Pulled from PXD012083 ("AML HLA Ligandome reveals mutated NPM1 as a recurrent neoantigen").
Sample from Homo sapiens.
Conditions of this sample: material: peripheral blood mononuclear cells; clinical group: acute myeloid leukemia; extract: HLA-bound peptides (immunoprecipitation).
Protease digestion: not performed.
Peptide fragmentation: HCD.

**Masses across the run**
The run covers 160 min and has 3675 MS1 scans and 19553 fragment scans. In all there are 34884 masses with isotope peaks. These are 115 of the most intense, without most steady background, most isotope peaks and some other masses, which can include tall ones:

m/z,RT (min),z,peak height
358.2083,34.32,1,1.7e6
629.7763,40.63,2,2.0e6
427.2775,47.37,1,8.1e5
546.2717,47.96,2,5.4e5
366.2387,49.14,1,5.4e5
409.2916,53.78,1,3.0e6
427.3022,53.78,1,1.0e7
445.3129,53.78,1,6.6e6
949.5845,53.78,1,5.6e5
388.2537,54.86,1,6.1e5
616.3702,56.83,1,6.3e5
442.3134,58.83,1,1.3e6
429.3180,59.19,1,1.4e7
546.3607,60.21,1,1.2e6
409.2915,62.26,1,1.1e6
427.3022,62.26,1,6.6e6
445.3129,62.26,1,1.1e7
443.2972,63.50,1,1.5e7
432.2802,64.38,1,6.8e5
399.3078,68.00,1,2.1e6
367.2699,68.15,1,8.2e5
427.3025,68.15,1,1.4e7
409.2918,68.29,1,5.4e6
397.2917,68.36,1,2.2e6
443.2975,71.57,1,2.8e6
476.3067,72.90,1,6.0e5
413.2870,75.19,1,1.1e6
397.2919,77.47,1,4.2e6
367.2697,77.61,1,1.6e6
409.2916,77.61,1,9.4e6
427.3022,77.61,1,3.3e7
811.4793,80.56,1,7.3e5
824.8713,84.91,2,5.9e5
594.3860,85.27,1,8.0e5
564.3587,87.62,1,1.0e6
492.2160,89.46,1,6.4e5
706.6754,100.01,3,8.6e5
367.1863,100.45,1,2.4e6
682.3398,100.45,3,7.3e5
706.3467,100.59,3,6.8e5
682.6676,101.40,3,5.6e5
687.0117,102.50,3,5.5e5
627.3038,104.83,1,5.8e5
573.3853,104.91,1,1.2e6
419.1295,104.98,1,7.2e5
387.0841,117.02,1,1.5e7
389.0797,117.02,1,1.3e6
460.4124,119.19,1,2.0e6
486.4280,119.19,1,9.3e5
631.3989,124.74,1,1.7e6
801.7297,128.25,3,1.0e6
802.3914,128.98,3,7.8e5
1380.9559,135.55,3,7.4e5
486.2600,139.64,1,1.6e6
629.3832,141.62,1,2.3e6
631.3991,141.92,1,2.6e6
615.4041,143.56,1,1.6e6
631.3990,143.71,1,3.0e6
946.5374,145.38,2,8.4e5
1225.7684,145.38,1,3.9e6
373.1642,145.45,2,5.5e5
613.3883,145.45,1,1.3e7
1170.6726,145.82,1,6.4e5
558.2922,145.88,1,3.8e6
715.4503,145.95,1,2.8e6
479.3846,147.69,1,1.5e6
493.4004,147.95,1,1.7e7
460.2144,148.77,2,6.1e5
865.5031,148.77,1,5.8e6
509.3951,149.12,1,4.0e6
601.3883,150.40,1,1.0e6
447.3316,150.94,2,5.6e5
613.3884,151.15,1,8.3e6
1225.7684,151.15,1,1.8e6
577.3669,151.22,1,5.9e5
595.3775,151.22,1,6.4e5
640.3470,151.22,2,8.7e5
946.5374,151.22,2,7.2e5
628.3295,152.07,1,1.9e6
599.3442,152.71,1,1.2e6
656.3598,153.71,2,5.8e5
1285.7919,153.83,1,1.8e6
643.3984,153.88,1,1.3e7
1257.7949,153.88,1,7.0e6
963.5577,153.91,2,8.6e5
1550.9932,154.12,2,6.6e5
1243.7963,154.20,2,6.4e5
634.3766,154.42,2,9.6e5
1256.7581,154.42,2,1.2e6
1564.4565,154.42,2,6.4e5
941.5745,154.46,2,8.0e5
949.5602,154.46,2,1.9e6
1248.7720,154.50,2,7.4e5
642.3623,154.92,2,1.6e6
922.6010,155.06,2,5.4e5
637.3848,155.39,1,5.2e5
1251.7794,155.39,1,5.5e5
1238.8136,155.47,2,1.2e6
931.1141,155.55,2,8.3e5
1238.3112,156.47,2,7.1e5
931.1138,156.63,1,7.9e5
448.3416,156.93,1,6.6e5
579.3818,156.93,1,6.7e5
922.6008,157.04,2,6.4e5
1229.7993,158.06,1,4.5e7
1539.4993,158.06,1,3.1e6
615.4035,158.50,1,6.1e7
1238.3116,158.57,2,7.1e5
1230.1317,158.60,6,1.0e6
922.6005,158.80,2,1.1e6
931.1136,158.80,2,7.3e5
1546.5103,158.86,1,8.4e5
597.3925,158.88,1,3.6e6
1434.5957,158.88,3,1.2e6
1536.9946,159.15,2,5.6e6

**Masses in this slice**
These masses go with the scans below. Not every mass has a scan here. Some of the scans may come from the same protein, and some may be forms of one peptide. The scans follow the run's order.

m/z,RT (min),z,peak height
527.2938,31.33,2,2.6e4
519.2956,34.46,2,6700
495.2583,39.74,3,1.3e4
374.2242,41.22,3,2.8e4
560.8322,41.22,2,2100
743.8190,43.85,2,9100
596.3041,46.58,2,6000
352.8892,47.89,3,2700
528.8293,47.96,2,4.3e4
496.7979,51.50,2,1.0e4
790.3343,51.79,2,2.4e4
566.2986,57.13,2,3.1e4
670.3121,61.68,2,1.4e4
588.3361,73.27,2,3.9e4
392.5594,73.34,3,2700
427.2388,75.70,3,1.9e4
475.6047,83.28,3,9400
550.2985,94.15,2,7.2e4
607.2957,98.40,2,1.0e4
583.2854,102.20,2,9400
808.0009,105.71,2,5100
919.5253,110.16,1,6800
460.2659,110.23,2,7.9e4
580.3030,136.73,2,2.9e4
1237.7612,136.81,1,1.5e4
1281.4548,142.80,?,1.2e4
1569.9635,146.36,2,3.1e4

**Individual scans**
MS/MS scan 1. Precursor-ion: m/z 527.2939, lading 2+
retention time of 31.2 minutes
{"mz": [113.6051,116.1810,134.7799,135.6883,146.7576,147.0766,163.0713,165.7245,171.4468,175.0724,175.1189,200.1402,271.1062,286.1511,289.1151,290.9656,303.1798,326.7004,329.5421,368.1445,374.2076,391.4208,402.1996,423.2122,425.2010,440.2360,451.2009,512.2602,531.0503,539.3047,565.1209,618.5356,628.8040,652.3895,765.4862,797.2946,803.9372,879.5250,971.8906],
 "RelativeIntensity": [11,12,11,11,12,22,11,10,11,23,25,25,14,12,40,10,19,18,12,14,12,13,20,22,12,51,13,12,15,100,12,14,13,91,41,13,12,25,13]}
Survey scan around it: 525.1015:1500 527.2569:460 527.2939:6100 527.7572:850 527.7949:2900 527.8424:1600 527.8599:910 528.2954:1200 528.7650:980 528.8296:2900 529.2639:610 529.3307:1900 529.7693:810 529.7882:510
Peak annotations:
ion	m/z
y1	175.12
y2	303.18
y3	440.24
y4	539.30
y5	652.39
y5^2	326.70
y6	765.49
y7	879.53
b2	175.07
b3	289.12
b4	402.20
y2-17	286.15
y3-17	423.21
b3-18	271.11
a2	147.08
a4	374.21
Possible identities:
1) SSNLIVHQR: 80%
2) SSNLLVHQR: 15%
The I/L forms fit the peaks equally well.
Source protein: Zinc finger protein 35 (ZNF35, P13682) (or a close relative)

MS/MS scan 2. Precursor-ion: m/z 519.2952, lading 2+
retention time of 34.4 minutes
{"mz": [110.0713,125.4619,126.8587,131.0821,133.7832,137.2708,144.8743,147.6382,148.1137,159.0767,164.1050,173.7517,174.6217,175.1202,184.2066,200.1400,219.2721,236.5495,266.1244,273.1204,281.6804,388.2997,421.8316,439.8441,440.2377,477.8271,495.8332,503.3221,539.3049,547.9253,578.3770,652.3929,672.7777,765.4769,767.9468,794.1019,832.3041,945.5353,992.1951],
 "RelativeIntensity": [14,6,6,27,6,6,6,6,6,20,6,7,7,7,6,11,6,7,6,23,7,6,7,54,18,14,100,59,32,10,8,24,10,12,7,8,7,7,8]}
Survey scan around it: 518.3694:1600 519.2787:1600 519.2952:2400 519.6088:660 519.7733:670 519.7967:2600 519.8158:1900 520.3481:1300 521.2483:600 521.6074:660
Peak annotations:
ion	m/z
y1	175.12
y3	440.24
y4	539.30
y5	652.39
y6	765.48
b2	159.08
b3	273.12
a2	131.08
imm(H)	110.07
Possible identities:
1) SANLIVHQR: 99%
Source protein: Zinc finger protein 35 (ZNF35, P13682)

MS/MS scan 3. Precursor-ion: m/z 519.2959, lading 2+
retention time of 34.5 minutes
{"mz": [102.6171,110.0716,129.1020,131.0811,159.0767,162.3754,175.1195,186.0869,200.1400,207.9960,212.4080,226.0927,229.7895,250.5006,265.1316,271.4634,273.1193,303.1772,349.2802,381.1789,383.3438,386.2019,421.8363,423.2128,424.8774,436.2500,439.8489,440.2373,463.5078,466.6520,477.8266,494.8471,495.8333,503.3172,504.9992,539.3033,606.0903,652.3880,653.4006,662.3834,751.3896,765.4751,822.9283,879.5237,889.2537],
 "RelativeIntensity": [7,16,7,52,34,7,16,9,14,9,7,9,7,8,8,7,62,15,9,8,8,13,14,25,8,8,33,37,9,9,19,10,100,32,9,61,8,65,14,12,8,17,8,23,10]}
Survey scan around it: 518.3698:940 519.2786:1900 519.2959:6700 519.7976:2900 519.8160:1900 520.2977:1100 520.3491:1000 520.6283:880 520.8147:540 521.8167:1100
The same precursor as scan 2 and at about the same time. Recurring here: scan 2's b2, b3, y1, y3, y4, y5 and y6.
Peak annotations:
ion	m/z
y1	175.12
y2	303.18
y3	440.24
y4	539.30
y5	652.39
y6	765.48
y7	879.52
b2	159.08
b3	273.12
b4	386.20
y3-17	423.21
a2	131.08
internal AN	186.09
imm(H)	110.07
Possible identities:
1) SANLIVHQR: 99%
Source protein: Zinc finger protein 35 (ZNF35, P13682)

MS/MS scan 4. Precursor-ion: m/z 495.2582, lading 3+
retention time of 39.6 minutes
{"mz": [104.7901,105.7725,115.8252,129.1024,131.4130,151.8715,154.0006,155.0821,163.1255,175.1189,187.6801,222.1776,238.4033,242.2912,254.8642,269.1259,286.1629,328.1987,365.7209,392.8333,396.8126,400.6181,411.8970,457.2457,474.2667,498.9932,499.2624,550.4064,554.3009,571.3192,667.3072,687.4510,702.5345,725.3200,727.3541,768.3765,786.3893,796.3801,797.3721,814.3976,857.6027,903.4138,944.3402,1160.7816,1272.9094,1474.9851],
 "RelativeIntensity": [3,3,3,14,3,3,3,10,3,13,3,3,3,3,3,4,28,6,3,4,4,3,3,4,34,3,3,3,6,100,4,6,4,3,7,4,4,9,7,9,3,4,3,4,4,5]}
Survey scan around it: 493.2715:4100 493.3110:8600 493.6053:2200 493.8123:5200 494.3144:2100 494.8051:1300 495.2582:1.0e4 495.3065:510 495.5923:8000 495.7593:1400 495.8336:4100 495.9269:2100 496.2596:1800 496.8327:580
Peak annotations: no assignments
Possible identities: not identified

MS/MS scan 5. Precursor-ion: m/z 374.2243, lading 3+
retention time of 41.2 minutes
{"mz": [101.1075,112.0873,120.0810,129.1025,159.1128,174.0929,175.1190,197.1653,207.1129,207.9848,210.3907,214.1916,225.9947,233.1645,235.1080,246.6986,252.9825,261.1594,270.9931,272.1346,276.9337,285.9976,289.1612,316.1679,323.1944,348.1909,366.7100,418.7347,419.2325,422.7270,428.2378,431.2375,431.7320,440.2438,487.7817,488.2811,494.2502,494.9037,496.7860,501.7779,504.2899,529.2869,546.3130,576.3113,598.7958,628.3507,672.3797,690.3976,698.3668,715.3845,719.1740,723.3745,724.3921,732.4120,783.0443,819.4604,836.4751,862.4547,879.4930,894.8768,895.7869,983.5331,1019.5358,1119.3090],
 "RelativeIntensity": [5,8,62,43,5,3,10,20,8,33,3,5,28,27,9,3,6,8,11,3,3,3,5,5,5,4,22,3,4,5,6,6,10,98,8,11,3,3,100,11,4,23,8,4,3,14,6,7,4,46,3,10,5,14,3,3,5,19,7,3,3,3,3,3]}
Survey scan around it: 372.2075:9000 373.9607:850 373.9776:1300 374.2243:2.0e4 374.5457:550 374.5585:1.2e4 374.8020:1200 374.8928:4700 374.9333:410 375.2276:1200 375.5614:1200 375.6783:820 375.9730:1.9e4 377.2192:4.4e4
Peak annotations:
ion	m/z
y1	175.12
y2	289.16
y4	546.31
y5^2	323.19
y6	732.41
y6^2	366.71
y7^2	440.24
y8^2	496.79
y2-17	272.13
y3-17	428.24
y4-17	529.29
y5-17	628.35
y6-17	715.38
y7-17	862.45
y7-18^2	431.24
y7-17^2	431.73
y8-18^2	487.78
a1	101.11
a2	214.19
internal FS-28	207.11
internal LF-28	233.16
internal FS	235.11
internal LF	261.16
internal LFS	348.19
imm(R-17)	112.09
imm(F)	120.08
Possible identities:
1) KLFSVTRNR: 99%
Source protein: Nuclear pore complex protein Nup160 (NUP160, Q12769)

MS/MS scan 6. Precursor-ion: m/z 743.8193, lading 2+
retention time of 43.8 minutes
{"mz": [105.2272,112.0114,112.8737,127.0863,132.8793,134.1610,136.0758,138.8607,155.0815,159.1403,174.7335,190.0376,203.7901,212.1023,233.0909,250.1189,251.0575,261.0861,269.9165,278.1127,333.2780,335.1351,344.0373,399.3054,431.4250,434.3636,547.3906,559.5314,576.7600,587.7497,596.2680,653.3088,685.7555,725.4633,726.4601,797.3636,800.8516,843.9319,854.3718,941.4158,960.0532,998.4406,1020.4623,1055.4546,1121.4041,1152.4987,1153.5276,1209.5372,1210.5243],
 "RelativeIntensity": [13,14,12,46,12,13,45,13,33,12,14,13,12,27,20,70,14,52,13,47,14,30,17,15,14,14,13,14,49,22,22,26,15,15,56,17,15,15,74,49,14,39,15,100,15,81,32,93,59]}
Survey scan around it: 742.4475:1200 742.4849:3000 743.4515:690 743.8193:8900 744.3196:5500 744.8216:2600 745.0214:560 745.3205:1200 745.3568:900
Peak annotations:
ion	m/z
y6	596.27
y7	653.31
y9	797.36
y10	854.37
y11	941.42
y12	998.44
y13	1055.45
y14	1152.50
y14^2	576.76
y15	1209.54
b2	278.11
b3	335.14
b2-17	261.09
a2	250.12
internal GP-28	127.09
internal GP	155.08
internal GPG	212.10
imm(Y)	136.08
Possible identities:
1) NYGPGGSGGSGGYGGRS: 99%
Source protein: Heterogeneous nuclear ribonucleoproteins A2/B1 (HNRNPA2B1, P22626)

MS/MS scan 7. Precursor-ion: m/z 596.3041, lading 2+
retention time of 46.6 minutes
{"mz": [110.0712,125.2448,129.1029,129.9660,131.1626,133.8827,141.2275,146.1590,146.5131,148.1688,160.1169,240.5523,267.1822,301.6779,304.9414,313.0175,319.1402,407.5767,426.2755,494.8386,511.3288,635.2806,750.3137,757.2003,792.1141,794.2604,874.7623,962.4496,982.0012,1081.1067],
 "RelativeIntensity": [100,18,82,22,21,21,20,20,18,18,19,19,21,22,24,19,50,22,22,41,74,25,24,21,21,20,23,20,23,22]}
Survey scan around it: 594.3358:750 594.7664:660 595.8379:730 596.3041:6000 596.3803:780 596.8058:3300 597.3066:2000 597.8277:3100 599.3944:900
Peak annotations:
ion	m/z
y2	319.14
y5	635.28
y6	750.31
y8	962.45
imm(H)	110.07
Possible identities:
1) KTVIDSQTHY: 90%
Source protein: Transmembrane emp24 domain-containing protein 3 (TMED3, Q9Y3Q3)

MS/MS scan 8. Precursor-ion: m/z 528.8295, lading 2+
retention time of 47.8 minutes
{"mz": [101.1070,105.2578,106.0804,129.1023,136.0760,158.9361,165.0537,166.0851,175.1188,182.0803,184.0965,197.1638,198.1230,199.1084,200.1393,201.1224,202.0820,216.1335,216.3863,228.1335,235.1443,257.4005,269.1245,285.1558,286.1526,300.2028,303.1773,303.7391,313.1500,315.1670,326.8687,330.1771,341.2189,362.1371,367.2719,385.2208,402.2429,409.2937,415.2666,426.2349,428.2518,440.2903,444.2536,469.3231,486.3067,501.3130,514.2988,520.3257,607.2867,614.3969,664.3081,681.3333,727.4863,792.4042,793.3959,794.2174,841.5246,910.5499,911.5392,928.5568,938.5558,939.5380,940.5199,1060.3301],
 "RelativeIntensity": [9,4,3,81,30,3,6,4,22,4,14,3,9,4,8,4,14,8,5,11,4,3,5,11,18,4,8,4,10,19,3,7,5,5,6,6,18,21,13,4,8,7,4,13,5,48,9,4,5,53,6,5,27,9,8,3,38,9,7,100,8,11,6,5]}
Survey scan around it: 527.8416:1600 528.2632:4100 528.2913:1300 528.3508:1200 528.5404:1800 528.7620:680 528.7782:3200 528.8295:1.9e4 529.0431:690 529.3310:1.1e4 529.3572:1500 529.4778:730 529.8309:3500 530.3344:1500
Peak annotations:
ion	m/z
y1	175.12
y2	303.18
y3	402.24
y4	501.31
y5	614.40
y6	727.49
y7	841.52
y8	928.56
b2	216.13
b3	330.18
y2-17	286.15
y3-17	385.22
y8-18	910.55
b2-18	198.12
b2-17	199.11
b3-17	313.15
b4-17	426.23
a1	101.11
internal NL-28	200.14
internal SN	202.08
internal NL	228.13
internal SNL	315.17
internal NLI	341.22
internal SNLI	428.25
Possible identities:
1) KSNLIVVQR: 99%
Source protein: Tyrosine-protein kinase JAK3 (JAK3, P52333)

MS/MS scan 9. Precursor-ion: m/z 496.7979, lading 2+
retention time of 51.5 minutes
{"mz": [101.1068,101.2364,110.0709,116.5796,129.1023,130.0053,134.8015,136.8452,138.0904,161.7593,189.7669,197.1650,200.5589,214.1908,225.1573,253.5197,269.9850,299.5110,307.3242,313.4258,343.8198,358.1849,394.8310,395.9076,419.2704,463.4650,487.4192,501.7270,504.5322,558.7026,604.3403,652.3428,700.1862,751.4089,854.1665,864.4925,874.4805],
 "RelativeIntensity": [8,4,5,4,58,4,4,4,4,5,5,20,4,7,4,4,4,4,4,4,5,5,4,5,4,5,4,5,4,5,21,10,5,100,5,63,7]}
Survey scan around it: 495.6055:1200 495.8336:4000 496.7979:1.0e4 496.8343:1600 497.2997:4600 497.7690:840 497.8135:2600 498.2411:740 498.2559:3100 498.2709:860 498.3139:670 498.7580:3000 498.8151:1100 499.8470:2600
Peak annotations:
ion	m/z
y6	751.41
y7	864.49
b5	604.34
b2-17	225.16
a1	101.11
a2	214.19
Possible identities:
1) KIFNTTRI: 90%
Source protein: Palmitoyl thioesterase CPT1C (CPT1C, Q8TCG5)

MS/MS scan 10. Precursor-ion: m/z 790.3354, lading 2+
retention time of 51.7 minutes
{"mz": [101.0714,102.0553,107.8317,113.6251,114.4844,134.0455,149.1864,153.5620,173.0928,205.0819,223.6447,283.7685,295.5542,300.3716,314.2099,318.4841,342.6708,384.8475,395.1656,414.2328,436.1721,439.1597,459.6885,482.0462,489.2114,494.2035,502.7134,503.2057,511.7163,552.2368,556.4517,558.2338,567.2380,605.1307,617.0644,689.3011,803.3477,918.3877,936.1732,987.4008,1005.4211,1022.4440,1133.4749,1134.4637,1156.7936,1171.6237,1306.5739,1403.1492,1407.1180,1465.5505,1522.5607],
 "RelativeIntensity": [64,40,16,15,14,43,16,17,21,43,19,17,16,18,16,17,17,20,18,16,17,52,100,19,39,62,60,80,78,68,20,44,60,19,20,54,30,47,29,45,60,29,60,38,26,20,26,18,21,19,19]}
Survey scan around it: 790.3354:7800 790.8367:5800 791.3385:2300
Peak annotations:
ion	m/z
y1	134.05
y2	205.08
b4	439.16
b5	552.24
b6	689.30
b7	803.35
b8	918.39
b8^2	459.69
b9	1005.42
b9^2	503.21
b10	1133.47
b10^2	567.24
y5-17	558.23
b9-18	987.40
b9-18^2	494.20
a1	102.06
imm(Q)	101.07
Possible identities:
1) [Acetyl]-SGDHLHNDSQIEAD: 99%
Source protein: DNA topoisomerase 1 (TOP1, P11387)

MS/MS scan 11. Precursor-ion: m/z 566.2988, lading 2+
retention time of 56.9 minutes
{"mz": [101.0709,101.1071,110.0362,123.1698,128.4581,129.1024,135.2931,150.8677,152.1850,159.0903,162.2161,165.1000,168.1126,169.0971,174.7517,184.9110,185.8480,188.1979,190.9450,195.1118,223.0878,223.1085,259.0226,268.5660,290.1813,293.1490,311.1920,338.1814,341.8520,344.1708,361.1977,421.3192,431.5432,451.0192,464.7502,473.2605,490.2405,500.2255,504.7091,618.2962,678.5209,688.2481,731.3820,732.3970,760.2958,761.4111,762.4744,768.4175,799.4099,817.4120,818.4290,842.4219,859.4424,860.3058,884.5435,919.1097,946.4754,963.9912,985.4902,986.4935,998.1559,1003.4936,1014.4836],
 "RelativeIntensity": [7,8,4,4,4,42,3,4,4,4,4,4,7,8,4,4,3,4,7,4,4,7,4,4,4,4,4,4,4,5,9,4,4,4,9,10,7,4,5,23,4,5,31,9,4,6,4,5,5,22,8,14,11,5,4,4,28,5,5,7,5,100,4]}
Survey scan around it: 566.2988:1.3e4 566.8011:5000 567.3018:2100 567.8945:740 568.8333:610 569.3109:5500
Peak annotations:
ion	m/z
y2	361.20
y3	490.24
y4	618.30
y5	731.38
y6	859.44
y7	946.48
y8	1003.49
y2-17	344.17
y6-17	842.42
y8-18	985.49
b2-18	168.11
b2-17	169.10
a1	101.11
imm(Q)	101.07
imm(W)	159.09
Possible identities:
1) KGSQLQERW: 99%
Source protein: Microtubule-actin cross-linking factor 1, isoforms 1/2/3/4/5 (MACF1, Q9UPN3)

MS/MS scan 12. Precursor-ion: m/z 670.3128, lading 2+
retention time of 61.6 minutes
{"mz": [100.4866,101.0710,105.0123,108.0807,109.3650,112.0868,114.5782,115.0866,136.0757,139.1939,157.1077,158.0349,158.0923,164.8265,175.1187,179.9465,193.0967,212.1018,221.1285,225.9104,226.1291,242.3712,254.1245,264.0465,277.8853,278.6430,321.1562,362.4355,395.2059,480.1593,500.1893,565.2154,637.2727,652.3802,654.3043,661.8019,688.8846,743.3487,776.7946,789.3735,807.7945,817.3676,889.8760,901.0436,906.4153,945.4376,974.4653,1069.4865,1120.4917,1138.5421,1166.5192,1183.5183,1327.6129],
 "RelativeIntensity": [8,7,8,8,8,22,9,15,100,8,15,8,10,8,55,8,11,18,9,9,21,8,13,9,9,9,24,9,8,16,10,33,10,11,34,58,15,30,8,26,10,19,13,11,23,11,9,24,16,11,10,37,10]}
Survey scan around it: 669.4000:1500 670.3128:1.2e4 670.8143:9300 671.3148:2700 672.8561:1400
Peak annotations:
ion	m/z
y1	175.12
y3	395.21
y6	743.35
y7	906.42
y8	1069.49
y9	1183.52
b5	654.30
b6	817.37
b7	945.44
y1-18	157.11
y1-17	158.09
y2-17	321.16
y9-17	1166.52
b2-17	254.12
b5-17	637.27
a6	789.37
p-17^2	661.80
imm(Q)	101.07
imm(R-17)	112.09
imm(Y)	136.08
Possible identities:
1) RNYYGYQGYR: 99%
Source protein: Heterogeneous nuclear ribonucleoprotein U-like protein 2 (HNRNPUL2, Q1KMD3)

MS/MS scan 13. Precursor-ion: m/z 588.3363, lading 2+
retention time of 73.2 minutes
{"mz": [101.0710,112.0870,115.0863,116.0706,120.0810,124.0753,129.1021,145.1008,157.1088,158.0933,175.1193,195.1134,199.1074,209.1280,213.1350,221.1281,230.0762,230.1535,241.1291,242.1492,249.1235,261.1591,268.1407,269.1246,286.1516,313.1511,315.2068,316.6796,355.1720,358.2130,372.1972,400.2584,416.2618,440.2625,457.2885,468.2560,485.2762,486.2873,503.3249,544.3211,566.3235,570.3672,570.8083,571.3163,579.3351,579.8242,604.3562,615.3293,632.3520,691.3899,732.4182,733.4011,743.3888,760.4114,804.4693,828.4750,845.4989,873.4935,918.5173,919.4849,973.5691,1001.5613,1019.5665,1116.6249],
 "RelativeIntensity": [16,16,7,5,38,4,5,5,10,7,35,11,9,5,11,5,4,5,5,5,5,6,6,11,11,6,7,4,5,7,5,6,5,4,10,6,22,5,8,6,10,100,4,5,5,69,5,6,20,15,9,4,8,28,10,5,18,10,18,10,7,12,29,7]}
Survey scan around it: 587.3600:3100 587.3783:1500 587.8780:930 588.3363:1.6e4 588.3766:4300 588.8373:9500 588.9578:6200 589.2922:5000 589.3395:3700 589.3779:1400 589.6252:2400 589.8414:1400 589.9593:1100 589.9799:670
Peak annotations:
ion	m/z
y1	175.12
y3	416.26
y4	544.32
y5	691.39
y6	804.47
y7	918.52
y8	1019.57
b3	372.20
b5	632.35
b5^2	316.68
b6	760.41
b7	873.49
b8	1001.56
y1-18	157.11
y1-17	158.09
y2-17	286.15
b2-17	241.13
b3-17	355.17
b4-17	468.26
b5-17	615.33
b6-17	743.39
a5	604.36
a6	732.42
a7	845.50
p-18^2	579.34
p-17^2	579.82
internal QI	242.15
internal IF	261.16
imm(Q)	101.07
imm(R-17)	112.09
imm(F)	120.08
Possible identities:
1) RTNIFQIQR: 99%
Source protein: E3 ubiquitin-protein ligase HUWE1 (HUWE1, Q7Z6Z7)

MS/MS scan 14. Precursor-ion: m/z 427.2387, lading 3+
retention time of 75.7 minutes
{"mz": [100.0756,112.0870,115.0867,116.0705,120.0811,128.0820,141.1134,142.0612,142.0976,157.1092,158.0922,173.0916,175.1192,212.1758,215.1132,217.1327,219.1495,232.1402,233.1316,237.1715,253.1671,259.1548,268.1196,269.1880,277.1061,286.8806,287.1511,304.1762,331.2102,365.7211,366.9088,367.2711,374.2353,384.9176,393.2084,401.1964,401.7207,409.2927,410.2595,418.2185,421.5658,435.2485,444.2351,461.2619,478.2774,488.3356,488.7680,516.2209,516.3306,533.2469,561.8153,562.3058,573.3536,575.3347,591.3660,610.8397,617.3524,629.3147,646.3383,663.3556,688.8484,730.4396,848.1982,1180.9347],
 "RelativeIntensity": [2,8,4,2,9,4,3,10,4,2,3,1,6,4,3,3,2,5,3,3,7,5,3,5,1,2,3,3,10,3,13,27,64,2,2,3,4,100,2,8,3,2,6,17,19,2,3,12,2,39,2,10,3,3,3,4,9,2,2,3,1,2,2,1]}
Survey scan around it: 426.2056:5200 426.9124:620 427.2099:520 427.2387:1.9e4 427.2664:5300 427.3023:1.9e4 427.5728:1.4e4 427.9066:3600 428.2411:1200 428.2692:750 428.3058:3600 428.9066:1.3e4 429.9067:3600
Peak annotations:
ion	m/z
y1	175.12
y2	232.14
y3	331.21
y4	478.28
y6^2	374.24
y8^2	488.77
y9^2	562.31
b2	304.18
b3	418.22
b4	533.25
b5	646.34
b6^2	401.72
y1-18	157.11
y1-17	158.09
y2-17	215.11
y5-17	617.35
y6-17	730.44
y6-17^2	365.72
b2-17	287.15
b3-17	401.20
b4-17	516.22
b5-17	629.31
b6-17^2	393.21
p-17^3	421.57
internal LRFV	516.33
imm(R-17)	112.09
imm(F)	120.08
Possible identities:
1) RFNDLRFVGR: 99%
Source protein: Runt-related transcription factor 1 (RUNX1, Q01196) (or a close relative)

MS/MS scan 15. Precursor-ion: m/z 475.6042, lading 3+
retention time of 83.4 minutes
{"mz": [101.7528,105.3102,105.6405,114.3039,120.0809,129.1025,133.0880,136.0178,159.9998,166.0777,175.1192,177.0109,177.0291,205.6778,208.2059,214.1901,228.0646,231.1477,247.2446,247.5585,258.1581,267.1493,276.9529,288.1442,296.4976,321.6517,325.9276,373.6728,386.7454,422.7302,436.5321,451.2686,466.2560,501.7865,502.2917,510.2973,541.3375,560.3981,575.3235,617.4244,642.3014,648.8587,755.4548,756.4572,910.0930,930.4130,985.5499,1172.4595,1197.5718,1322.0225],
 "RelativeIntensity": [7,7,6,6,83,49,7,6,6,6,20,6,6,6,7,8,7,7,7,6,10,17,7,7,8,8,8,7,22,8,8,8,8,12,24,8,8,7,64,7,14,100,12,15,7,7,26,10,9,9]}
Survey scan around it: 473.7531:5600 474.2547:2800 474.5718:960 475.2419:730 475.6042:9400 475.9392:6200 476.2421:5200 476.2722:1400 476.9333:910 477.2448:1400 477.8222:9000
Peak annotations:
ion	m/z
y1	175.12
y6^2	386.75
y7^2	451.27
y8^2	501.79
y9^2	575.32
y10^2	648.86
y6-17	755.45
y8-17	985.55
b2-18	258.16
imm(F)	120.08
Possible identities:
1) KFFTESRLLQR: 99%
Source protein: Staphylococcal nuclease domain-containing protein 1 (SND1, Q7KZF4)

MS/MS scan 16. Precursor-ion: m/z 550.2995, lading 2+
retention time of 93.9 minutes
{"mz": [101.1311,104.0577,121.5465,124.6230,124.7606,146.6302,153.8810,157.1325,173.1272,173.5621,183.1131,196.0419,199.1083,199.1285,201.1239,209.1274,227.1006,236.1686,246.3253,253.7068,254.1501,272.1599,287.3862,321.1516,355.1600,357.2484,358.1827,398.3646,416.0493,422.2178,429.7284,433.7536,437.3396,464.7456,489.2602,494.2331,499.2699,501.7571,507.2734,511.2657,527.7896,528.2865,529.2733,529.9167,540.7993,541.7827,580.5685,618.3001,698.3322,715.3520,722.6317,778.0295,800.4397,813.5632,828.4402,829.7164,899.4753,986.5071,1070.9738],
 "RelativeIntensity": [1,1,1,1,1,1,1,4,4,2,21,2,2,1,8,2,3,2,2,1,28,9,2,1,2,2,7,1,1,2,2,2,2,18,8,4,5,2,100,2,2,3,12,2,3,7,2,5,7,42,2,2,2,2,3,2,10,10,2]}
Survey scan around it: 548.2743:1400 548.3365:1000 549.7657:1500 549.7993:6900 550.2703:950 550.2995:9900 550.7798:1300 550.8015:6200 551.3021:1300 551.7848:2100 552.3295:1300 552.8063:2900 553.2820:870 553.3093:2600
Peak annotations:
ion	m/z
y3	489.26
y4	618.30
y5	715.35
y5^2	358.18
y6	828.44
y7	899.48
y8	986.51
b2	201.12
b3	272.16
y5-17	698.33
b2-18	183.11
b3-18	254.15
a2	173.13
p-17^2	541.78
internal PEQ	355.16
internal PEQR	511.27
Possible identities:
1) ISAIPEQRW: 99%
Source protein: Lysine-specific demethylase 4B (KDM4B, O94953)

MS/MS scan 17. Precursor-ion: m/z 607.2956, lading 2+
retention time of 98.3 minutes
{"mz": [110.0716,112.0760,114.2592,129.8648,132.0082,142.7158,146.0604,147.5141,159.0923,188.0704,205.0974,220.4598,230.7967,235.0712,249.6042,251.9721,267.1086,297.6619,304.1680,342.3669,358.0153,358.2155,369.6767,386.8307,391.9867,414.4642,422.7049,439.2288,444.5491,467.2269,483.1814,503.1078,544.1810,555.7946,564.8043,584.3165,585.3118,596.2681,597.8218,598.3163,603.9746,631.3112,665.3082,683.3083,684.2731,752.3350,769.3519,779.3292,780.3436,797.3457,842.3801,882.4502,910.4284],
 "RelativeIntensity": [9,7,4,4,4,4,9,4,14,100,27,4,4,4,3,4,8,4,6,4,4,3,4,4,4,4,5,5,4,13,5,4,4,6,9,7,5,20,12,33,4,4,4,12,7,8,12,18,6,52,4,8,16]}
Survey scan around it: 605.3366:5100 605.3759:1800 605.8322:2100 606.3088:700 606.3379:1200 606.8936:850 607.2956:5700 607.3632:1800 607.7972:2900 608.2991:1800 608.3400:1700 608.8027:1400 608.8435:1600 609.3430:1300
Peak annotations:
ion	m/z
y1	205.10
y2	304.17
b4	467.23
b5	596.27
b6	683.31
b7	797.35
b8	910.43
b7-18	779.33
a4	439.23
a7	769.35
imm(H)	110.07
imm(W)	159.09
Possible identities:
1) ISEHESNLVW: 99%
Source protein: Zinc finger protein 397 (ZNF397, Q8NF99)

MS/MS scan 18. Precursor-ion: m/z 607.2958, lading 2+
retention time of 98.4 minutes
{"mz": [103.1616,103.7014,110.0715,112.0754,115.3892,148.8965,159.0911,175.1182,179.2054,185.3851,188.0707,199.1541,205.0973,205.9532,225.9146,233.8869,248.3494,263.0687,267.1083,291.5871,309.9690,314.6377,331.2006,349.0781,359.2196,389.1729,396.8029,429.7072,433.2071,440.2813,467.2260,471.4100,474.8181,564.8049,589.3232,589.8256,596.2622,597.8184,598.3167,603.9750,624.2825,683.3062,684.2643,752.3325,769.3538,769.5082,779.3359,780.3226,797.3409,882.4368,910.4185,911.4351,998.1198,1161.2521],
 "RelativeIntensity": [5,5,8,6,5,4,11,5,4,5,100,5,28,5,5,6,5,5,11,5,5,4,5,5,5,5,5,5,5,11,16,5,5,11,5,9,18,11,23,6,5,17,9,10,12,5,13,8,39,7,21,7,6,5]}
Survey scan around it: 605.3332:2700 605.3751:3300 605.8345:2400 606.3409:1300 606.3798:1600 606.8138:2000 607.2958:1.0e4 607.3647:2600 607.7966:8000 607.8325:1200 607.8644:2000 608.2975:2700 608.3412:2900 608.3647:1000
The same precursor as scan 17 and at about the same time. Shared peaks include that scan's b4, b5, b6, b7, b8 and y1.
Peak annotations:
ion	m/z
y1	205.10
b4	467.23
b5	596.26
b6	683.31
b7	797.34
b8	910.42
b7-18	779.34
b7-17	780.32
a8	882.44
imm(H)	110.07
imm(W)	159.09
Possible identities:
1) ISEHESNLVW: 99%
Source protein: Zinc finger protein 397 (ZNF397, Q8NF99)

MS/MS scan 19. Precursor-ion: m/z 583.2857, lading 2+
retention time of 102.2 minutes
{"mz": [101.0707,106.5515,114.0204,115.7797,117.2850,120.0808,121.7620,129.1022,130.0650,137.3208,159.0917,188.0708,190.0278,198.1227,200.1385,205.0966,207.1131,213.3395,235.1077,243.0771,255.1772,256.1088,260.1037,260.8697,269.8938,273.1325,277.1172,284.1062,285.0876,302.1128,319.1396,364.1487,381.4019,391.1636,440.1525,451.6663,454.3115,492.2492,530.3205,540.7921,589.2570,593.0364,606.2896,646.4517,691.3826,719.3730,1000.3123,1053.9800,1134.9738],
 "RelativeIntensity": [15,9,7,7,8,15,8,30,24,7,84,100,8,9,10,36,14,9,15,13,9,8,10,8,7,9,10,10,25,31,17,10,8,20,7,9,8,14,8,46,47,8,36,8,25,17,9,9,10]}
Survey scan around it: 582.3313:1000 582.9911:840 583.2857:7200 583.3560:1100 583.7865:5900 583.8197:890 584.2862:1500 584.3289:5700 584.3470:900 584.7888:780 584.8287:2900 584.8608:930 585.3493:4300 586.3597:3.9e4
Peak annotations:
ion	m/z
y1	205.10
y2	319.14
b4	492.25
b5	606.29
b6	719.37
y2-17	302.11
b2-18	198.12
b5-17	589.26
a6	691.38
internal SFE	364.15
internal FEN	391.16
imm(Q)	101.07
imm(F)	120.08
imm(W)	159.09
Possible identities:
1) KSFENIQNW: 99%
Source protein: Ras-related protein Rab-13 (RAB13, P51153)

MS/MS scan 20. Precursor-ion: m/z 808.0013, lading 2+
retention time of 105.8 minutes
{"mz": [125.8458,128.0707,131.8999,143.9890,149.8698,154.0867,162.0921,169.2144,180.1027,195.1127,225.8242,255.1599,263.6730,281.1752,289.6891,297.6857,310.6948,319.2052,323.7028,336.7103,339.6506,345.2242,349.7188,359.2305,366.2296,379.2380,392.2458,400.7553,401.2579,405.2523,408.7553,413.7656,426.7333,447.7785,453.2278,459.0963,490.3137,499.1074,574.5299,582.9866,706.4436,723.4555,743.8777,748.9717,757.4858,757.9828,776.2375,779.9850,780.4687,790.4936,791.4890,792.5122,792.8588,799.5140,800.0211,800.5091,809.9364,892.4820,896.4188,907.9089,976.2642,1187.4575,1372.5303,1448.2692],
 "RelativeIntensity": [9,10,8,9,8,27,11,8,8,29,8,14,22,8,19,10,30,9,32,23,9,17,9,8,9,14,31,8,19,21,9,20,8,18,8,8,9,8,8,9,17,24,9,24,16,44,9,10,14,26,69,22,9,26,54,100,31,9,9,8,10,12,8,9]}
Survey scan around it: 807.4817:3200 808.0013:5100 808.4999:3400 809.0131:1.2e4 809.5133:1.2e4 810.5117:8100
Peak annotations: no assignments
Possible identities: no reliable match

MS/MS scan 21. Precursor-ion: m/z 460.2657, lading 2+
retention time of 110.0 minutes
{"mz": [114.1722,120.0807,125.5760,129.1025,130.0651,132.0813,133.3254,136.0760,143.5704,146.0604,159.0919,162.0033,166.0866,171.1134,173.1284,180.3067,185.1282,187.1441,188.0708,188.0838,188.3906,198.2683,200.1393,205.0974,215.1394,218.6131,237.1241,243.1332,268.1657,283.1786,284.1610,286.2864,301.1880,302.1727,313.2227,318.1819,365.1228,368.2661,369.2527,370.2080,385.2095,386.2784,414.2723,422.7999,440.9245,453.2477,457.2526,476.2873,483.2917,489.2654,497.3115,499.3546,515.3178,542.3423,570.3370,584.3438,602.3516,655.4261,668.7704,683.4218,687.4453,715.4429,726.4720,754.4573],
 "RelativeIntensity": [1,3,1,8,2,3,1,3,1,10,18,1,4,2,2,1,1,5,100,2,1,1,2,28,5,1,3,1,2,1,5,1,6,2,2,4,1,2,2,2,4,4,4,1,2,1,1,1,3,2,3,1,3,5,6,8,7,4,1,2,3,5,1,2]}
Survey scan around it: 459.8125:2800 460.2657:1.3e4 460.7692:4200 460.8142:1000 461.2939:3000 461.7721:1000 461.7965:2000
Peak annotations:
ion	m/z
y1	205.10
y2	318.18
b2	200.14
b3	301.19
b4	414.27
b5	515.32
b6	602.35
b7	715.44
b3-18	283.18
b3-17	284.16
b5-18	497.31
b6-18	584.34
a4	386.28
a7	687.45
internal ITS	302.17
imm(W)	159.09
Possible identities:
1) KATITSLW: 99%
Source protein: Hemoglobin subunit gamma-2 (HBG2, P69892) (or a close relative)

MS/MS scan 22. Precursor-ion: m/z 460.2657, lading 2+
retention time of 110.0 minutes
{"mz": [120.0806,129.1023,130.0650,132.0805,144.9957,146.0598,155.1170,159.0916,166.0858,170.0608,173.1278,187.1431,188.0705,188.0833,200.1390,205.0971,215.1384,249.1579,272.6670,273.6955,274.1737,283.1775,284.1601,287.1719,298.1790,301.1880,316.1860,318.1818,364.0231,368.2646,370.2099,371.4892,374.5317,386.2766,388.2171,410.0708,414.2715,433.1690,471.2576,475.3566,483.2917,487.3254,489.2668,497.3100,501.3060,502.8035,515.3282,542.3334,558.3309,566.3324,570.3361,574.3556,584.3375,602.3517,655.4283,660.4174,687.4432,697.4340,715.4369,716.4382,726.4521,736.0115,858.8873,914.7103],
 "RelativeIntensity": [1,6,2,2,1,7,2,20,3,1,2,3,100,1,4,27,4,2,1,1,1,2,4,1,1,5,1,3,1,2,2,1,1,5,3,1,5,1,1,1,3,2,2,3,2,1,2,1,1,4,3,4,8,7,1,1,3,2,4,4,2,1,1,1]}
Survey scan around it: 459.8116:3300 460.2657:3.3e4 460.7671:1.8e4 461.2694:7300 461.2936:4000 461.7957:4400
Same precursor as scan 21 and at about the same time. Shared peaks include that scan's b2, b3, b4, b6, b7, y1 and y2.
Peak annotations:
ion	m/z
y1	205.10
y2	318.18
b2	200.14
b3	301.19
b4	414.27
b6	602.35
b7	715.44
b3-18	283.18
b3-17	284.16
b5-18	497.31
b5-18^2	249.16
b6-18	584.34
a4	386.28
a6	574.36
a7	687.44
internal TIT-18	298.18
internal TIT	316.19
imm(W)	159.09
Possible identities:
1) KATITSLW: 99%
Source protein: Hemoglobin subunit gamma-2 (HBG2, P69892) (or a close relative)

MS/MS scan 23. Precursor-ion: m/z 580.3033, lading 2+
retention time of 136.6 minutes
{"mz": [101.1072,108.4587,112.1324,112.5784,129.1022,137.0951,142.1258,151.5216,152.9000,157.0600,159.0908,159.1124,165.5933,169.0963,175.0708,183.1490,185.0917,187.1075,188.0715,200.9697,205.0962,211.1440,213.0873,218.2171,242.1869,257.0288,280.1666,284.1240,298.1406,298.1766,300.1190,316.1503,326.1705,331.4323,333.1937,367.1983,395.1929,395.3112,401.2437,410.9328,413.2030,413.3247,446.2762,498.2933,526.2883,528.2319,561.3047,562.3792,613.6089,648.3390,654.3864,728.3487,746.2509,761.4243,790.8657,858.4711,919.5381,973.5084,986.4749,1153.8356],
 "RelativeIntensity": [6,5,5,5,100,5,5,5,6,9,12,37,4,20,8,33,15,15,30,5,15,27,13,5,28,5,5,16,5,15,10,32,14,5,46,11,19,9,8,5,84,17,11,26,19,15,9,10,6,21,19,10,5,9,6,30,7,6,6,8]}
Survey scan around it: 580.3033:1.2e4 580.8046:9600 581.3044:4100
Peak annotations:
ion	m/z
y1	205.10
y2	333.19
y3	446.28
y4	561.30
y5	648.34
y6	761.42
y7	858.47
y8	973.51
b2	187.11
b2-18	169.10
b3-18	284.12
a2	159.11
internal PLS-18	280.17
internal LSD-18	298.14
internal PLS	298.18
internal SDP	300.12
internal LSD	316.15
internal DPL	326.17
internal SDPL	413.20
internal PLSDL	526.29
internal PLSDLK	654.39
imm(K)	101.11
imm(W)	159.09
Possible identities:
1) VSDPLSDLKW: 99%
Source protein: Serine/threonine-protein phosphatase 2A 56 kDa regulatory subunit gamma isoform (PPP2R5C, Q13362)

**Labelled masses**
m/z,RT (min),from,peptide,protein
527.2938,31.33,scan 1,SSNLIVHQR (I or L uncertain),ZNF35 (or a close relative)
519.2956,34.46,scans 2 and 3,SANLIVHQR,ZNF35
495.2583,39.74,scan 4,not assigned,-
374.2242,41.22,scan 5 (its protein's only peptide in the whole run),KLFSVTRNR,NUP160 (rests on one peptide)
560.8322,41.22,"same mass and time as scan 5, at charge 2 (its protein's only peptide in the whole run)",KLFSVTRNR,NUP160 (rests on one peptide)
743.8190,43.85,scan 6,NYGPGGSGGSGGYGGRS,HNRNPA2B1
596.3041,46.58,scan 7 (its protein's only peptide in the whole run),KTVIDSQTHY,TMED3 (rests on one peptide)
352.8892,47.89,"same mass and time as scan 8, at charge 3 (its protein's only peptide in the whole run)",KSNLIVVQR,JAK3 (rests on one peptide)
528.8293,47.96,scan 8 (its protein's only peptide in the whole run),KSNLIVVQR,JAK3 (rests on one peptide)
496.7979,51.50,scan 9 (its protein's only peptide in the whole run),KIFNTTRI,CPT1C (rests on one peptide)
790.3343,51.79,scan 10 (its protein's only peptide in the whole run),[Acetyl]-SGDHLHNDSQIEAD,TOP1 (rests on one peptide)
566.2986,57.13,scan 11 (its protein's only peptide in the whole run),KGSQLQERW,MACF1 (rests on one peptide)
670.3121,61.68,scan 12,RNYYGYQGYR,HNRNPUL2
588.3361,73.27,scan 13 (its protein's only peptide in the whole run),RTNIFQIQR,HUWE1 (rests on one peptide)
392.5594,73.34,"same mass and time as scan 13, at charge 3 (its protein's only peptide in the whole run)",RTNIFQIQR,HUWE1 (rests on one peptide)
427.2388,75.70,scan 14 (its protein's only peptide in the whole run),RFNDLRFVGR,RUNX1 (or a close relative) (rests on one peptide)
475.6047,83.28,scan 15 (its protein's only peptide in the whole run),KFFTESRLLQR,SND1 (rests on one peptide)
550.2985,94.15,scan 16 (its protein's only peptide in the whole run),ISAIPEQRW,KDM4B (rests on one peptide)
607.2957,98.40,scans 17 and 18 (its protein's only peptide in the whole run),ISEHESNLVW,ZNF397 (rests on one peptide)
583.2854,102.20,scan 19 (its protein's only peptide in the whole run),KSFENIQNW,RAB13 (rests on one peptide)
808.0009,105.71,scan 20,not assigned,-
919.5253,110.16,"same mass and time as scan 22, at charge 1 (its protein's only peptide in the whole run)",KATITSLW,HBG2 (or a close relative) (rests on one peptide)
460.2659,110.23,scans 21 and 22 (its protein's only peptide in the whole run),KATITSLW,HBG2 (or a close relative) (rests on one peptide)
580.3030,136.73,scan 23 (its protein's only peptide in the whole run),VSDPLSDLKW,PPP2R5C (rests on one peptide)
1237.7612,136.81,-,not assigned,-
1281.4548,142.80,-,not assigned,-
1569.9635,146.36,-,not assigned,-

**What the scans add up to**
- Scans 1, 2 and 3: 2 peptides of Zinc finger protein 35 (ZNF35, P13682). These scans cover residues 346-354 and 374-382 of its 527 residues. 1 of the peptides could also come from a close relative.